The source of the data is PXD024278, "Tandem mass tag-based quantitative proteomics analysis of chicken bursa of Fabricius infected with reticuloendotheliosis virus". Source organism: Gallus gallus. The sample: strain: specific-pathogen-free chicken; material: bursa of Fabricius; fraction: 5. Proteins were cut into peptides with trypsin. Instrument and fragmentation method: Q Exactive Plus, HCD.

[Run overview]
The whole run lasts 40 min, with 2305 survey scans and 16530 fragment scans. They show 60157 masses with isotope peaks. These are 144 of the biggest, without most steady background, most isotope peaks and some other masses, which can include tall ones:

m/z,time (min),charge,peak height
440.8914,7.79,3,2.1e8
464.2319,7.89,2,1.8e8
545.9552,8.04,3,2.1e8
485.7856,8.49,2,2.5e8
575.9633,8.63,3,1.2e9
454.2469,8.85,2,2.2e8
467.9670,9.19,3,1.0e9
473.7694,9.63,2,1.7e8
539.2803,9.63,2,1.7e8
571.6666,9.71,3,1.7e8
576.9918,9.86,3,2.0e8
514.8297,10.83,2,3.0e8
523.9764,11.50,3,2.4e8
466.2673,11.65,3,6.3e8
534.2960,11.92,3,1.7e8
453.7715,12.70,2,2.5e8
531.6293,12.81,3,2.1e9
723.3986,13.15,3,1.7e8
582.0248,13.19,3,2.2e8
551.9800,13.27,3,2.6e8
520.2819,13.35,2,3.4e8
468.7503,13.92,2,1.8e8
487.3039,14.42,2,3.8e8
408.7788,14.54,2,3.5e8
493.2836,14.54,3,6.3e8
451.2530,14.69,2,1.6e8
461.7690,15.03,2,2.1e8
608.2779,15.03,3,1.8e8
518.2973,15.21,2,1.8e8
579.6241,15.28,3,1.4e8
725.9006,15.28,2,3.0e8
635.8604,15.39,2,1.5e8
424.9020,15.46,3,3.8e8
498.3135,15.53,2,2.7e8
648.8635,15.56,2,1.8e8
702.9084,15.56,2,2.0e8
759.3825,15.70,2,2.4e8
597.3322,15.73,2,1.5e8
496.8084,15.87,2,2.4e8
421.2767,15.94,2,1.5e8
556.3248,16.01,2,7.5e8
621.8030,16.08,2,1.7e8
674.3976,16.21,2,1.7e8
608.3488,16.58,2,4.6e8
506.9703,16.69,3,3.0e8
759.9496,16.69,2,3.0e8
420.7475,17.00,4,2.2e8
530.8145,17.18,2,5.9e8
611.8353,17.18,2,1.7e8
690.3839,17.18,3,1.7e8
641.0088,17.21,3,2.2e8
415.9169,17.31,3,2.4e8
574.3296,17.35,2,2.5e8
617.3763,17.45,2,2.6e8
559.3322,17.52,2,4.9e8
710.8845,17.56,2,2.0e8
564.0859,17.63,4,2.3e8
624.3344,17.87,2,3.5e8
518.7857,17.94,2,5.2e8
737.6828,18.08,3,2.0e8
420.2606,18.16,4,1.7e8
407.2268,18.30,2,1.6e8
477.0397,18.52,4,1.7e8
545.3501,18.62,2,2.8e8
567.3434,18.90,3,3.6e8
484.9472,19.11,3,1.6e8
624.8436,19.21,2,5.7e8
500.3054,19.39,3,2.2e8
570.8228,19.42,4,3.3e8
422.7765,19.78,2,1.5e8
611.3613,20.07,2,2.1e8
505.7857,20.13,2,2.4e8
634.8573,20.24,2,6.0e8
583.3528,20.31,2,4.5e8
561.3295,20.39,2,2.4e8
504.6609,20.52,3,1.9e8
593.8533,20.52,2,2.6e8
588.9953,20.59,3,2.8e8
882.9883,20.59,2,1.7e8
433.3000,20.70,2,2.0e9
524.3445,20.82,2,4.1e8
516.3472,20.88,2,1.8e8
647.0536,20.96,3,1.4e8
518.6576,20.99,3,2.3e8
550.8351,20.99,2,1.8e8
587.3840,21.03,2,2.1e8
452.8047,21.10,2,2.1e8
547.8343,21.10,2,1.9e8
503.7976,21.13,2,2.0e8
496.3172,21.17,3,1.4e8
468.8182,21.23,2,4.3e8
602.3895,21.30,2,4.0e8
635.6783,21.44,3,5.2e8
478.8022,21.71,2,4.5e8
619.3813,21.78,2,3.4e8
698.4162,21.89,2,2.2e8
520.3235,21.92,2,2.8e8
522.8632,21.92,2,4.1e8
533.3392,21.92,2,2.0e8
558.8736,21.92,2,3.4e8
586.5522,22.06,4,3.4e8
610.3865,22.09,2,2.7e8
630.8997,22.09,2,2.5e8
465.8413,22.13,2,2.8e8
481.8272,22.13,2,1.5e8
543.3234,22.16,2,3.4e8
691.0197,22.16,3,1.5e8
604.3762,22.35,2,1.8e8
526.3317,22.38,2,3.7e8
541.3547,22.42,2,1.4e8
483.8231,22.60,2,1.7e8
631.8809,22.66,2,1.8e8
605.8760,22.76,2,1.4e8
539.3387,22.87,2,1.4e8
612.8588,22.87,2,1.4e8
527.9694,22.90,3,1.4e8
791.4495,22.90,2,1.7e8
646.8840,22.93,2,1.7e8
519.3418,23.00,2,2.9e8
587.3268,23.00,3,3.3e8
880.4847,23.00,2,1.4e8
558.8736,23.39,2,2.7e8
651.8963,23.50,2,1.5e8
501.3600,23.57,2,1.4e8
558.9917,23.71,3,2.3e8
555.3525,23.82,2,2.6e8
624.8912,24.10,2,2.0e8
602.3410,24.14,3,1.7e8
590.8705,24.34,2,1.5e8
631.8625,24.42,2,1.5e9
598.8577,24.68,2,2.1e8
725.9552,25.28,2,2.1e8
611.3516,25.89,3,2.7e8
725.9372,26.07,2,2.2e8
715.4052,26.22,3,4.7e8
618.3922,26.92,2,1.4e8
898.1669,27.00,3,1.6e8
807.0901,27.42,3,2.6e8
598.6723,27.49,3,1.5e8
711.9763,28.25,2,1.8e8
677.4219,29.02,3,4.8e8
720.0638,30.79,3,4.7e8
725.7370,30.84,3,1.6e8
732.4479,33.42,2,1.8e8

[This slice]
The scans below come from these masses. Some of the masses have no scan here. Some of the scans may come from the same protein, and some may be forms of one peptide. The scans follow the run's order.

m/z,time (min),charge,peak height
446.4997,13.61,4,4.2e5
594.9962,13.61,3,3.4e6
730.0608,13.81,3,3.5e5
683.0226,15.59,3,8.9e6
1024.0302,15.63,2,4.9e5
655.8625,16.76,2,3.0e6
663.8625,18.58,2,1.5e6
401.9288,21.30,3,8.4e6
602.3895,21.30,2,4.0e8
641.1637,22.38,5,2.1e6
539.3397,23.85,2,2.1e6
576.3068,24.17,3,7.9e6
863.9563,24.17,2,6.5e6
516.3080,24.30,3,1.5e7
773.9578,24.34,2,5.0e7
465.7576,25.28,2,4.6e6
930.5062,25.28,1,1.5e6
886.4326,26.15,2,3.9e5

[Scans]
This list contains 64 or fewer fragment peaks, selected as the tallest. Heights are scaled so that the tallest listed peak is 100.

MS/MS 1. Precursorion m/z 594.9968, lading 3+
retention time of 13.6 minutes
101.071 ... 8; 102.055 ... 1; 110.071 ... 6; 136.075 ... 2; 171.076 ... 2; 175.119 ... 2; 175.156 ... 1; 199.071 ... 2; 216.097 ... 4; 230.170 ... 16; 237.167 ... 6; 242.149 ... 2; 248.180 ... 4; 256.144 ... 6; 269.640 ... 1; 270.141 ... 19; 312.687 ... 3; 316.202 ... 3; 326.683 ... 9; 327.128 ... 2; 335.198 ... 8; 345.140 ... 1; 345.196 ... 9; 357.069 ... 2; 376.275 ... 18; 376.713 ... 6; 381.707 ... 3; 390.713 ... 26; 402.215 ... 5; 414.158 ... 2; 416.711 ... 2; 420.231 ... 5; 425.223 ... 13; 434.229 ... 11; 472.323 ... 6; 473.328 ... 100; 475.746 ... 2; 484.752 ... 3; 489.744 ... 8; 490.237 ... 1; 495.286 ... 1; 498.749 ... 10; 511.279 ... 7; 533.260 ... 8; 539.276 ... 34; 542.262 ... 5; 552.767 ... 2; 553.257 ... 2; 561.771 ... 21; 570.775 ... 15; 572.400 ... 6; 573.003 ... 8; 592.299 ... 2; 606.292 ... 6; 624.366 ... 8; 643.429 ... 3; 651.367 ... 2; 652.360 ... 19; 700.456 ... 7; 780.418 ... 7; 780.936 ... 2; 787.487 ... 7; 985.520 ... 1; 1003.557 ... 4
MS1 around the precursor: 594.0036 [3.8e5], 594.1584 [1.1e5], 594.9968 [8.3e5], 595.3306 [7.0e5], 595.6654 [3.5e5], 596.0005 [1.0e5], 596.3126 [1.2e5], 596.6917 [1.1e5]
Assigned peaks: y_1 +K(tmt) at 376.275; y_2 +P at 473.328; y_2^2 at 237.167; y_3 +V at 572.400; y_4 +A at 643.429; y_5 +G at 700.456; y_6 +S at 787.487; y_8 +SE at 1003.557; b_1 +(tmt)-N(deam) at 345.196; b_2 +G at 402.215; b_3 +H at 539.276; b_3^2 at 270.141; b_4 +L at 652.360; b_4^2 at 326.683; b_5 +Q at 780.418; b_5^2 at 390.713; b_6^2 +S at 434.229; b_7^2 +E at 498.749; b_8^2 +S at 542.262; b_9^2 +G at 570.775; b_10^2 +A at 606.292; b_5-18^2 at 381.707; b_6-18^2 at 425.223; b_7-18^2 at 489.744; b_7-17^2 at 490.237; b_8-18^2 at 533.260; b_9-18^2 at 561.771; a_3 at 511.279; a_4 at 624.366; QS internal at 216.097; LQ internal at 242.149; QSE-18 internal at 327.128; QSE internal at 345.140; imm Q at 101.071; imm E at 102.055; imm H at 110.071; intact tag at 230.170
Match: (tmt)-N(deam)GHLQSESGAVPK(tmt) 99%

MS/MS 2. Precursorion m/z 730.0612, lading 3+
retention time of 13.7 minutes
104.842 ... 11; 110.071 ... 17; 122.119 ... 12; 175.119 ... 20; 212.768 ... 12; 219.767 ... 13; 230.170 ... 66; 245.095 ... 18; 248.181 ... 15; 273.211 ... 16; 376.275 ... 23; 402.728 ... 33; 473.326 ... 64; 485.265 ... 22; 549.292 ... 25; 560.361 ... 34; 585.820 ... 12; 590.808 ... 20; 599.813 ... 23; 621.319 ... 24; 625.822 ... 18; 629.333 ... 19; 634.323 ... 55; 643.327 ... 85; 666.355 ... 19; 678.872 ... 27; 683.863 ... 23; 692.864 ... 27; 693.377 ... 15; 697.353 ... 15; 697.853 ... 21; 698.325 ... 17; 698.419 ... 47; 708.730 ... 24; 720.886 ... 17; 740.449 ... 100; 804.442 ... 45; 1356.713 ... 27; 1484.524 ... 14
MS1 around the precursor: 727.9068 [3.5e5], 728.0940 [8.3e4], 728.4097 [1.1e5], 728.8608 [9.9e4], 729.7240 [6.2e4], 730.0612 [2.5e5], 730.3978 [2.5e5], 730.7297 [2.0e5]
Assigned peaks: y_1 +K(tmt) at 376.275; y_2 +P at 473.326; y_3 +S at 560.361; y_5 +PM(ox) at 804.442; y_5^2 at 402.728; b_6^2 at 485.265; b_7^2 +Q at 549.292; b_8^2 +T at 599.813; b_9^2 +S at 643.327; b_10^2 +V at 692.864; y_5-64 at 740.449; b_8-18^2 at 590.808; b_9-18^2 at 634.323; b_10-18^2 at 683.863; precursor-64^3 at 708.730; PM(ox) internal at 245.095; intact tag at 230.170
Match: (tmt)-EREPVEQTSVPM(ox)SPK(tmt) 99%

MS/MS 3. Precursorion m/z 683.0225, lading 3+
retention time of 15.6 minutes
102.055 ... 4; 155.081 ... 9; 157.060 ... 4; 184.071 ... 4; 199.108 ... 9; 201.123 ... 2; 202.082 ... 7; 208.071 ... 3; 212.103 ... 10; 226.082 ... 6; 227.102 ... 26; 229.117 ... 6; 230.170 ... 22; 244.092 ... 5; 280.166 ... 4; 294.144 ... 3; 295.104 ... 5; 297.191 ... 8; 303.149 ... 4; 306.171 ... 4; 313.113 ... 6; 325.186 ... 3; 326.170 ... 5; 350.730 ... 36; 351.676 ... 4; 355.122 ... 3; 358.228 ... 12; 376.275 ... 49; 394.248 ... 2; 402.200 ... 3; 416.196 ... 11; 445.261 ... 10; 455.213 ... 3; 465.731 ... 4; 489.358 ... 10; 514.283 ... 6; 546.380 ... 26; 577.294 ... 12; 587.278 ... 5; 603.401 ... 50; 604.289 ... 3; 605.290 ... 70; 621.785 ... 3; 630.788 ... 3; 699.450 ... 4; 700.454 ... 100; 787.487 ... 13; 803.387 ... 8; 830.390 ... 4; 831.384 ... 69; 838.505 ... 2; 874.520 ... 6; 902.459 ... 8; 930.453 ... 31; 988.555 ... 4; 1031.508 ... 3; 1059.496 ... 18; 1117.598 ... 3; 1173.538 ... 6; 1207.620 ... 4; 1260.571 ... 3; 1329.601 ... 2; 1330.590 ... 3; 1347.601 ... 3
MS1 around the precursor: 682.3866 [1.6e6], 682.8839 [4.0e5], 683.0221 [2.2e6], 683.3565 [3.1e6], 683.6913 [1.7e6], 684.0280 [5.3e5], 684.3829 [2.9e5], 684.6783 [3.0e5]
Assigned peaks: y_1 +K(tmt) at 376.275; y_2 +I at 489.358; y_3 +G at 546.380; y_4 +G at 603.401; y_5 +P at 700.454; y_5^2 at 350.730; y_6 +S at 787.487; y_6^2 at 394.248; y_7 +S at 874.520; y_8 +N at 988.555; y_9 +E at 1117.598; b_1 +(tmt)-Q at 358.228; b_2 +S at 445.261; b_3 +C(cam) at 605.290; b_5 +PE at 831.384; b_6 +V at 930.453; b_7 +E at 1059.496; b_8 +N at 1173.538; b_9 +S at 1260.571; b_10 +S at 1347.601; b_3-18 at 587.278; b_10-18 at 1329.601; a_3 at 577.294; a_5 at 803.387; a_6 at 902.459; a_7 at 1031.508; PG internal at 155.081; NS-18 internal at 184.071; PE-28 internal at 199.108; EV-28 internal at 201.123; NS internal at 202.082; PGG internal at 212.103; EN-18 internal at 226.082; PE internal at 227.102; EV internal at 229.117; EN internal at 244.092; PGGI internal at 325.186; PEV internal at 326.170; PEVE internal at 455.213; imm E at 102.055; intact tag at 230.170
Match: (tmt)-QSC(cam)PEVENSSPGGIK(tmt) 99%

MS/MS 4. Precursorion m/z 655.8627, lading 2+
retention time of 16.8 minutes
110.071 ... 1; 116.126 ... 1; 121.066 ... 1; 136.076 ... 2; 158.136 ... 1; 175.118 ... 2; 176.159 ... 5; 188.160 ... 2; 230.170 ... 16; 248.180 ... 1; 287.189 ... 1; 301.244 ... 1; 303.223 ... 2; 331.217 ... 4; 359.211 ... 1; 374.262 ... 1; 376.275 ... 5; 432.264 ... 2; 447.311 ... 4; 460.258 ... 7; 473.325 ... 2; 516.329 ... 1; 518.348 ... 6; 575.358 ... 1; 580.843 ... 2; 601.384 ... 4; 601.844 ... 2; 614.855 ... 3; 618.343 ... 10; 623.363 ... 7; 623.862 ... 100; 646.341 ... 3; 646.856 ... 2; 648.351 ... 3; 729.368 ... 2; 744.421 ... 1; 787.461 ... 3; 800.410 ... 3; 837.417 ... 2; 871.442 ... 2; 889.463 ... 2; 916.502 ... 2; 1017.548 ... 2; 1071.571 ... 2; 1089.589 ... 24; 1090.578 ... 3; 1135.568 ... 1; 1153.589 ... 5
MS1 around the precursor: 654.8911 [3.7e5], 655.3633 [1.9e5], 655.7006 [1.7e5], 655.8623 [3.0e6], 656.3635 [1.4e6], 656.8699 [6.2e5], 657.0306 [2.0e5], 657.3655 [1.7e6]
Assigned peaks: y_1 +K(tmt) at 376.275; y_2 +A at 447.311; y_3 +A at 518.348; b_1 +(tmt)-T at 331.217; b_2 +E at 460.258; b_3 +W at 646.341; y_4-64 at 601.384; y_4-17 at 648.351; y_5-64 at 787.461; y_6-64 at 916.502; b_5-64 at 800.410; a_1 at 303.223; a_2 at 432.264; a_3 at 618.343; precursor-64^2 at 623.862; precursor-18^2 at 646.856; intact tag at 230.170
Match: (tmt)-TEWM(ox)AAK(tmt) 99%

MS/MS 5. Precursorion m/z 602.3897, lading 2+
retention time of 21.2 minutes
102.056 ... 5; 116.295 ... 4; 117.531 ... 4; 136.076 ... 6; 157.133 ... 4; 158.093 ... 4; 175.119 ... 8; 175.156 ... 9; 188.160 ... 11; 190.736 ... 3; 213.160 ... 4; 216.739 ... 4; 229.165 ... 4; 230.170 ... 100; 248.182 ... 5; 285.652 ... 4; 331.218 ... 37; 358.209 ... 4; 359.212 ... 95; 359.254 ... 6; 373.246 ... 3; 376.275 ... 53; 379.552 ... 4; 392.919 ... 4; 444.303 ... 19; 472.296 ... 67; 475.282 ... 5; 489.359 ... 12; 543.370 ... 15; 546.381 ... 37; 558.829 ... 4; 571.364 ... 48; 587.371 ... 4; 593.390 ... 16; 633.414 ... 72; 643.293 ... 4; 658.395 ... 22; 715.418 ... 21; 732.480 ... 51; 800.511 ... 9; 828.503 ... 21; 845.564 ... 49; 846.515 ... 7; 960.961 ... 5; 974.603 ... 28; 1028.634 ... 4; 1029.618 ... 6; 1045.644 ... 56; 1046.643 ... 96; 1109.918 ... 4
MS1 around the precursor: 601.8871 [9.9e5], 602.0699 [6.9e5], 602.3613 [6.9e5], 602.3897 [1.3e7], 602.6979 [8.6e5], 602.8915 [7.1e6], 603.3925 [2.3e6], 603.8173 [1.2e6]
Assigned peaks: y_1 +K(tmt) at 376.275; y_2 +L at 489.359; y_3 +G at 546.381; y_4 +S at 633.414; y_5 +V at 732.480; y_6 +I at 845.564; b_1 +(tmt)-E at 359.212; b_2 +I at 472.296; b_3 +V at 571.364; b_4 +S at 658.395; b_5 +G at 715.418; b_6 +L at 828.503; a_1 at 331.218; a_2 at 444.303; a_3 at 543.370; a_6 at 800.511; IV internal at 213.160; imm E at 102.056; intact tag at 230.170
Match: (tmt)-EIVSGLK(tmt) 80%; (tmt)-ELVSGIK(tmt) 20%
The I/L forms fit the peaks equally well.

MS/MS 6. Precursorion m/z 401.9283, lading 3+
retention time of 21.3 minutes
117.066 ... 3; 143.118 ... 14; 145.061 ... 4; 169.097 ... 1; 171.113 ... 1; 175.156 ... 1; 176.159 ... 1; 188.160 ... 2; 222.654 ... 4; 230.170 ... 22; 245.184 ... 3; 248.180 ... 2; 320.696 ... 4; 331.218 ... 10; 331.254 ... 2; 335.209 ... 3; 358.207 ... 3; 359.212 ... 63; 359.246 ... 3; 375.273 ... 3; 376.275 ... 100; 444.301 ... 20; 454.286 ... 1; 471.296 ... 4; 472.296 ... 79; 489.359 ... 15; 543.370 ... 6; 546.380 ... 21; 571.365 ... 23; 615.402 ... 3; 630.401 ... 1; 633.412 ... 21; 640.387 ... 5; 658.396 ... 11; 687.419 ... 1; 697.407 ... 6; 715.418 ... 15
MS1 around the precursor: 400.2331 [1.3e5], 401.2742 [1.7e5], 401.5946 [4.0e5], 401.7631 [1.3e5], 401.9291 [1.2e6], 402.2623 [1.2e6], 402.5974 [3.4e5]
Assigned peaks: y_1 +K(tmt) at 376.275; y_2 +L at 489.359; y_2^2 at 245.184; y_3 +G at 546.380; y_4 +S at 633.412; b_1 +(tmt)-E at 359.212; b_2 +I at 472.296; b_3 +V at 571.365; b_4 +S at 658.396; b_5 +G at 715.418; y_1-17 at 359.246; y_4-18 at 615.402; b_2-18 at 454.286; b_4-18 at 640.387; b_5-18 at 697.407; a_1 at 331.218; a_2 at 444.301; a_3 at 543.370; a_4 at 630.401; a_5 at 687.419; SG-28 internal at 117.066; GL-28 internal at 143.118; SG internal at 145.061; GL internal at 171.113; intact tag at 230.170
Match: (tmt)-EIVSGLK(tmt) 80%; (tmt)-ELVSGIK(tmt) 20%
The I/L forms fit the peaks equally well.

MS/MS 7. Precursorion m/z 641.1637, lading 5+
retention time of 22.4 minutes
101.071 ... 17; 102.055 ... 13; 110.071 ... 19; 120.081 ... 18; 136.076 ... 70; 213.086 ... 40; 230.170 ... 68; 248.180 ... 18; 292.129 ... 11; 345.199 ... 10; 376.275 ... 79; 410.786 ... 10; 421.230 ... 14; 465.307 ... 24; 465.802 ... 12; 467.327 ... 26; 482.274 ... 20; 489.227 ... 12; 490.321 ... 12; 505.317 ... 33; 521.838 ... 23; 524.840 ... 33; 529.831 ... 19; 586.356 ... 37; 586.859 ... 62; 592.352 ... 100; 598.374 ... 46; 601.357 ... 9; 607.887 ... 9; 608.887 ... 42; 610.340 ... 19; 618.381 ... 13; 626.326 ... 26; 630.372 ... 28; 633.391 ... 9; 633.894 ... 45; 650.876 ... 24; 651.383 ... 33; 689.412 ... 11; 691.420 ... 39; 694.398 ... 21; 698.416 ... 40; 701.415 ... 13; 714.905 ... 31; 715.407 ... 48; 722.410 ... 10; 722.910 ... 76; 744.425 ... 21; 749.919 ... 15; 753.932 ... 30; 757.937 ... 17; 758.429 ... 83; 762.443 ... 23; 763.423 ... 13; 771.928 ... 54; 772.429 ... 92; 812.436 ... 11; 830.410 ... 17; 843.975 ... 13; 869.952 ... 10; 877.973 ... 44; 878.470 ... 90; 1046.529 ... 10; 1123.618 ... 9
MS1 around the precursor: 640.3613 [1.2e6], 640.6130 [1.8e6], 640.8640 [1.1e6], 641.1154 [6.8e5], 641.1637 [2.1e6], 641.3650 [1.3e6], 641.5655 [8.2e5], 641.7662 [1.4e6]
Assigned peaks: y_1 +K(tmt) at 376.275; y_3^2 +SK(tmt) at 410.786; y_4^2 +I at 467.327; y_5^2 +D at 524.840; y_6^2 +F at 598.374; y_7^2 +A at 633.894; y_8^2 +E at 698.416; y_9^2 +Q at 762.443; y_10^2 +Y at 843.975; b_4^2 at 465.307; b_5^2 +E at 529.831; b_6^2 +N at 586.859; b_7^2 +S at 630.372; b_8^2 +Q at 694.398; b_9^2 +G at 722.910; b_10^2 +A at 758.429; y_8-18^2 at 689.412; y_9-17^2 at 753.932; b_10-17^2 at 749.919; GAY internal at 292.129; imm Q at 101.071; imm E at 102.055; imm F at 120.081; imm Y at 136.076; intact tag at 230.170
Match: (tmt)-K(tmt)QTIENSQGAYQEAFDISK(tmt)K(tmt) 99%

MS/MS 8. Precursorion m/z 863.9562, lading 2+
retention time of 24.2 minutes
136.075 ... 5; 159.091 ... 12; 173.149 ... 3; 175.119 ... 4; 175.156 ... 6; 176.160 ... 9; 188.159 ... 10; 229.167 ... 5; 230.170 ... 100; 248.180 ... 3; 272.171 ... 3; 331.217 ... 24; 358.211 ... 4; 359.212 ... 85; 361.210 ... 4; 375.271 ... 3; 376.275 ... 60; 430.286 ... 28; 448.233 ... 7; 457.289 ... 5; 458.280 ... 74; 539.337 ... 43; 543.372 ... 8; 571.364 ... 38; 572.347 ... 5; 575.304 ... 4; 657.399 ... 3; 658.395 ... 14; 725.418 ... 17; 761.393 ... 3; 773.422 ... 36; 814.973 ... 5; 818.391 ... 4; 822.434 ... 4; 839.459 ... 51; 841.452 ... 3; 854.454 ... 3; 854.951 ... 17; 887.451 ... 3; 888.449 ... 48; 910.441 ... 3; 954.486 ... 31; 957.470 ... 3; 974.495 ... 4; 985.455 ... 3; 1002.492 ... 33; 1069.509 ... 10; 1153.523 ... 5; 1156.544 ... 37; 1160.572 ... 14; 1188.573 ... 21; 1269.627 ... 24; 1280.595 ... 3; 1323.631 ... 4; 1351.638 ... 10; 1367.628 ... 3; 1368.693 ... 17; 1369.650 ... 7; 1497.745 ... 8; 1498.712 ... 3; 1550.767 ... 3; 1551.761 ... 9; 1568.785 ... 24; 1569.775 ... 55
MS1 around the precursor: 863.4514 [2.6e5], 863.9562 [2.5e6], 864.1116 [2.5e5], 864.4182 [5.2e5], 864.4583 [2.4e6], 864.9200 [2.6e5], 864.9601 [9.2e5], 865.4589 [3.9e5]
Assigned peaks: y_1 +K(tmt) at 376.275; y_2 +Y at 539.337; y_3 +W at 725.418; y_4 +N at 839.459; y_5 +D at 954.486; y_6 +D at 1069.509; y_7 +S at 1156.544; y_8 +I at 1269.627; y_9 +V at 1368.693; b_1 +(tmt)-E at 359.212; b_2 +V at 458.280; b_3 +I at 571.364; b_4 +S at 658.395; b_5 +D at 773.422; b_6 +D at 888.449; b_7 +N at 1002.492; b_8 +W at 1188.573; b_9 +Y at 1351.638; y_4-17 at 822.434; a_1 at 331.217; a_2 at 430.286; a_3 at 543.372; a_7 at 974.495; a_8 at 1160.572; a_9 at 1323.631; precursor-18^2 at 854.951; imm Y at 136.075; imm W at 159.091; intact tag at 230.170
Match: (tmt)-EVISDDNWYK(tmt) 99%

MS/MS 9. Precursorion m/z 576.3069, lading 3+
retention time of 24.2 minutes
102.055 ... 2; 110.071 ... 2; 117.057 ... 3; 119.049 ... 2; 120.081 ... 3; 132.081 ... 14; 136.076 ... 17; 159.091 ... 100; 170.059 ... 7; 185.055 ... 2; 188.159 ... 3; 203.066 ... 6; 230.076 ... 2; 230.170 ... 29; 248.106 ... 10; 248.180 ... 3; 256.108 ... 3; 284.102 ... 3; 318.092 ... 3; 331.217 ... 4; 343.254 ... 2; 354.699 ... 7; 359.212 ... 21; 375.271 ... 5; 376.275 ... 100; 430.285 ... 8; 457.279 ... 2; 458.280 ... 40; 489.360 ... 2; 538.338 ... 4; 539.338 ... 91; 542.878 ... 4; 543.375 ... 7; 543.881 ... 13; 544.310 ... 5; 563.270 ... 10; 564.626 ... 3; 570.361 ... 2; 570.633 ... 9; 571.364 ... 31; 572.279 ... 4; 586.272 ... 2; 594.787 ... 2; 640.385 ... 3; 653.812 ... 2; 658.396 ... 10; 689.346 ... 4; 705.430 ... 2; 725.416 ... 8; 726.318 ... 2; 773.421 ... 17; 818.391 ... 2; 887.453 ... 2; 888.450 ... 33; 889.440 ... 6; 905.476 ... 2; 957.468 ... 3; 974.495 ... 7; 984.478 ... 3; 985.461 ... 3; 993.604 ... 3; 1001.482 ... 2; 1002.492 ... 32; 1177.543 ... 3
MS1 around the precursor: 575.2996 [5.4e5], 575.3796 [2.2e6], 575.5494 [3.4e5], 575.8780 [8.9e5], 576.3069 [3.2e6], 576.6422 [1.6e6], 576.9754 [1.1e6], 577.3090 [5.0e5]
Same neutral mass as scan 8, at another charge and at about the same time. Shared peaks include scan 8's b_3, b_4, b_5, b_6, b_7, y_1, y_2 and y_3.
Assigned peaks: y_1 +K(tmt) at 376.275; y_2 +Y at 539.338; y_3 +W at 725.416; b_1 +(tmt)-E at 359.212; b_2 +V at 458.280; b_3 +I at 571.364; b_4 +S at 658.396; b_5 +D at 773.421; b_6 +D at 888.450; b_7 +N at 1002.492; y_3-17^2 at 354.699; b_4-18 at 640.385; b_7-18 at 984.478; b_7-17 at 985.461; a_1 at 331.217; a_2 at 430.285; a_3 at 543.375; a_7 at 974.495; precursor-17^3 at 570.633; SD-18 internal at 185.055; SD internal at 203.066; DN internal at 230.076; SDD internal at 318.092; imm E at 102.055; imm Y at 136.076; imm W at 159.091; intact tag at 230.170
Match: (tmt)-EVISDDNWYK(tmt) 99%

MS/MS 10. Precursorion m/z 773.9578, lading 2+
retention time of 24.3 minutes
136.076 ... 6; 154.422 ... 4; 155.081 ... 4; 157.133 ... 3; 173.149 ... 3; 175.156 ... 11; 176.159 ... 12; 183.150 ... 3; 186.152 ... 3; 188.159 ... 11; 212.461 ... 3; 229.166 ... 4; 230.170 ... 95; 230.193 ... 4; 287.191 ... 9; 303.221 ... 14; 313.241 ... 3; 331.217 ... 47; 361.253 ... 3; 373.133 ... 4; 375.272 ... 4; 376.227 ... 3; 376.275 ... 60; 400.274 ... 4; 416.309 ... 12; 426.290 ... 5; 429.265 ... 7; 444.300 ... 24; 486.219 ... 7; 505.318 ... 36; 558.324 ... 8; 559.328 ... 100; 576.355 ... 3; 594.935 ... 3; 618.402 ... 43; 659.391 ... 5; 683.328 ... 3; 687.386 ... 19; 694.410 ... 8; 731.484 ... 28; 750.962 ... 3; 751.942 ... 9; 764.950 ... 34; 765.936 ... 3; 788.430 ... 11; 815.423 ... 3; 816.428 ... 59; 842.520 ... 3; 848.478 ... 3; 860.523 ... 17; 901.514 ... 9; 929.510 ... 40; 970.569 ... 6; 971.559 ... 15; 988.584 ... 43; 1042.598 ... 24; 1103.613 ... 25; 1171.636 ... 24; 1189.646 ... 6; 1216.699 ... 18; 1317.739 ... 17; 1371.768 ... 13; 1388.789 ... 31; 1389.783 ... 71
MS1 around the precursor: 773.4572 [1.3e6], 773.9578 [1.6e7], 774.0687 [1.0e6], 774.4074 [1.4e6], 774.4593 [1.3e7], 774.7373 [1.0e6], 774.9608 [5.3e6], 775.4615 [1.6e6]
Assigned peaks: y_1 +K(tmt) at 376.275; y_2 +E at 505.318; y_3 +L at 618.402; y_4 +I at 731.484; y_5 +E at 860.523; y_6 +Q at 988.584; y_7 +D at 1103.613; y_8 +I at 1216.699; b_1 +(tmt)-T at 331.217; b_2 +I at 444.300; b_3 +D at 559.328; b_4 +Q at 687.386; b_5 +E at 816.428; b_6 +I at 929.510; b_7 +L at 1042.598; b_8 +E at 1171.636; y_5-18 at 842.520; y_6-18 at 970.569; y_6-17 at 971.559; b_2-18 at 426.290; a_1 at 303.221; a_2 at 416.309; a_4 at 659.391; a_5 at 788.430; a_6 at 901.514; precursor-18^2 at 764.950; DQE internal at 373.133; IDQE internal at 486.219; intact tag at 230.170
Match: (tmt)-TIDQEILEK(tmt) 99%

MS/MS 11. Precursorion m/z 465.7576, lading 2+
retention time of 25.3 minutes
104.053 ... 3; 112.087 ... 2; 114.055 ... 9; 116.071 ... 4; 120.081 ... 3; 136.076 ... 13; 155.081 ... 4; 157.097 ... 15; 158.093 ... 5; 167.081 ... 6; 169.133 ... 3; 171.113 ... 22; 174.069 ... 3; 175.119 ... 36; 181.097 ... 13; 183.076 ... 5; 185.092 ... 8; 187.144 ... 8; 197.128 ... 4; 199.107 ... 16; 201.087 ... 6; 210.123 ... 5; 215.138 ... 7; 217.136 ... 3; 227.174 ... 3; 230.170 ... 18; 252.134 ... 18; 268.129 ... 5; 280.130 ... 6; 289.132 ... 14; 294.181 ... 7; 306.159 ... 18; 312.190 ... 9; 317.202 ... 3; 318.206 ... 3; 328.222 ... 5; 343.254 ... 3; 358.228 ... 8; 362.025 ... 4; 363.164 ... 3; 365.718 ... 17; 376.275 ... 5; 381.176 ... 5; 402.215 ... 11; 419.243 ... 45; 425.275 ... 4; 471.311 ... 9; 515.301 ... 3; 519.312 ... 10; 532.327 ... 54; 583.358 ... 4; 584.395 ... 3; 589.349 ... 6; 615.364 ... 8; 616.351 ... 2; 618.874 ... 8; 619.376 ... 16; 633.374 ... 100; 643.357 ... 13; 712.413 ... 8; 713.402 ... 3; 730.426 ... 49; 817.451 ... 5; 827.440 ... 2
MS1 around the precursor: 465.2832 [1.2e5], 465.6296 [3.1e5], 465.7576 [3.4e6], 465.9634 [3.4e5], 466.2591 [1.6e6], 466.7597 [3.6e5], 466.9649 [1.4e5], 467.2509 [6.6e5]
Assigned peaks: y_1 +R at 175.119; y_2 +M at 306.159; y_3 +L at 419.243; y_4 +L at 532.327; y_5 +T at 633.374; y_6 +P at 730.426; y_6^2 at 365.718; y_7 +S at 817.451; b_1 +(ac)-A at 114.055; b_2 +S at 201.087; y_1-17 at 158.093; y_2-17 at 289.132; y_3-17 at 402.215; y_4-17 at 515.301; y_5-18 at 615.364; y_5-17 at 616.351; y_6-18 at 712.413; y_6-17 at 713.402; b_2-18 at 183.076; b_3-18 at 280.130; b_4-18 at 381.176; SP-28 internal at 157.097; SP-18 internal at 167.081; PT-28 internal at 171.113; PT-18 internal at 181.097; SP internal at 185.092; TL-28 internal at 187.144; TL-18 internal at 197.128; PT internal at 199.107; TL internal at 215.138; LL internal at 227.174; PTL-18 internal at 294.181; PTL internal at 312.190; TLL internal at 328.222; PTLL internal at 425.275; imm M at 104.053; imm R-17 at 112.087
Match: (ac)-ASPTLLMR 99%

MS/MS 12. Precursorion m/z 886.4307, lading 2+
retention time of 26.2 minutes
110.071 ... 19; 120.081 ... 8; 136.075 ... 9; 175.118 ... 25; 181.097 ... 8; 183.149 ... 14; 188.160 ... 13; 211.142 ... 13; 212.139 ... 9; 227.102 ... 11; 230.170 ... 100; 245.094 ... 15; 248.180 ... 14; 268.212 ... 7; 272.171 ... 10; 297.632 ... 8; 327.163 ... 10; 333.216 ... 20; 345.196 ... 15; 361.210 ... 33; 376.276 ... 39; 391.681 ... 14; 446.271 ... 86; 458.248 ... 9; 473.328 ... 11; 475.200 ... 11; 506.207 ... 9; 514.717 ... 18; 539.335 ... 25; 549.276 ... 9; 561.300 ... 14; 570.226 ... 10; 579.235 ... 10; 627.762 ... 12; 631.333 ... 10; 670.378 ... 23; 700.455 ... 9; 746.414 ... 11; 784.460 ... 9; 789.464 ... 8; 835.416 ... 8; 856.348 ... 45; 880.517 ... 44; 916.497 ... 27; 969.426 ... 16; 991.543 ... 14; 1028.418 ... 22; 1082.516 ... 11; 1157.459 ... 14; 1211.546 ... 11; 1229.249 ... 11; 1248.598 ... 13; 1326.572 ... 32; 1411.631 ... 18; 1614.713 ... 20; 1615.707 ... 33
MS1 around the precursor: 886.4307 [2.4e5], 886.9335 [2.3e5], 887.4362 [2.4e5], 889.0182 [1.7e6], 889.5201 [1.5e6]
Assigned peaks: y_1 +R at 175.118; y_4 +GTI at 446.271; y_5 +D at 561.300; y_8 +ILE at 916.497; y_11 +GC(cam)D at 1248.598; y_12 +Y at 1411.631; b_1 +(tmt)-M at 361.210; b_5 at 856.348; b_6 +I at 969.426; b_7 +L at 1082.516; b_8 +E at 1211.546; b_9 +D at 1326.572; a_1 at 333.216; imm Y at 136.075; intact tag at 230.170
Match: (tmt)-MYGC(cam)DILEDGTIR 99%

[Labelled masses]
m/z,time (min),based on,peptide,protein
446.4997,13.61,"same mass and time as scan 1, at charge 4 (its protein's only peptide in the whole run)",(tmt)-N(deam)GHLQSESGAVPK(tmt),SPAST (rests on one peptide)
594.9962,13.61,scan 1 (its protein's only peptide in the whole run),(tmt)-N(deam)GHLQSESGAVPK(tmt),SPAST (rests on one peptide)
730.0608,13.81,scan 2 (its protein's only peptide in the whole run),(tmt)-EREPVEQTSVPM(ox)SPK(tmt),HTT (rests on one peptide)
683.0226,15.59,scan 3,(tmt)-QSC(cam)PEVENSSPGGIK(tmt),ACSF2
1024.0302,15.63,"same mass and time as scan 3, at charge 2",(tmt)-QSC(cam)PEVENSSPGGIK(tmt),ACSF2
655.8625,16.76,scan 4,(tmt)-TEWM(ox)AAK(tmt),B-FIV
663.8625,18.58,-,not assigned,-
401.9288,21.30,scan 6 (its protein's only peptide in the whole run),(tmt)-EIVSGLK(tmt) (I or L uncertain),ARHGDIA (rests on one peptide)
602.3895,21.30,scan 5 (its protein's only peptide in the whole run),(tmt)-EIVSGLK(tmt) (I or L uncertain),ARHGDIA (rests on one peptide)
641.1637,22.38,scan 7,(tmt)-K(tmt)QTIENSQGAYQEAFDISK(tmt)K(tmt),YWHAQ
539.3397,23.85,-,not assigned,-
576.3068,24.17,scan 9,(tmt)-EVISDDNWYK(tmt),ACSF2
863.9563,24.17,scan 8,(tmt)-EVISDDNWYK(tmt),ACSF2
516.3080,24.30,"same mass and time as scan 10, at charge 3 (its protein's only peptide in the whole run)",(tmt)-TIDQEILEK(tmt),GNS (rests on one peptide)
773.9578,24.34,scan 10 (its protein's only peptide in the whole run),(tmt)-TIDQEILEK(tmt),GNS (rests on one peptide)
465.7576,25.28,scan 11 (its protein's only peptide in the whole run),(ac)-ASPTLLMR,BPNT1 (rests on one peptide)
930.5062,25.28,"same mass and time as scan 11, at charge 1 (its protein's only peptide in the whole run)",(ac)-ASPTLLMR,BPNT1 (rests on one peptide)
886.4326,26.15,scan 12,(tmt)-MYGC(cam)DILEDGTIR,B-FIV

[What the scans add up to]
- Scans 3, 8 and 9: 2 peptides of Medium-chain acyl-CoA ligase ACSF2, mitochondrial (ACSF2, A0A8V1AJQ5). These scans cover residues 383-397 and 668-677 of its 802 residues.
- Scans 4 and 12: 2 peptides of MHC class I glycoprotein (B-FIV, O46788). These scans cover residues 68-74 and 117-129 of its 355 residues.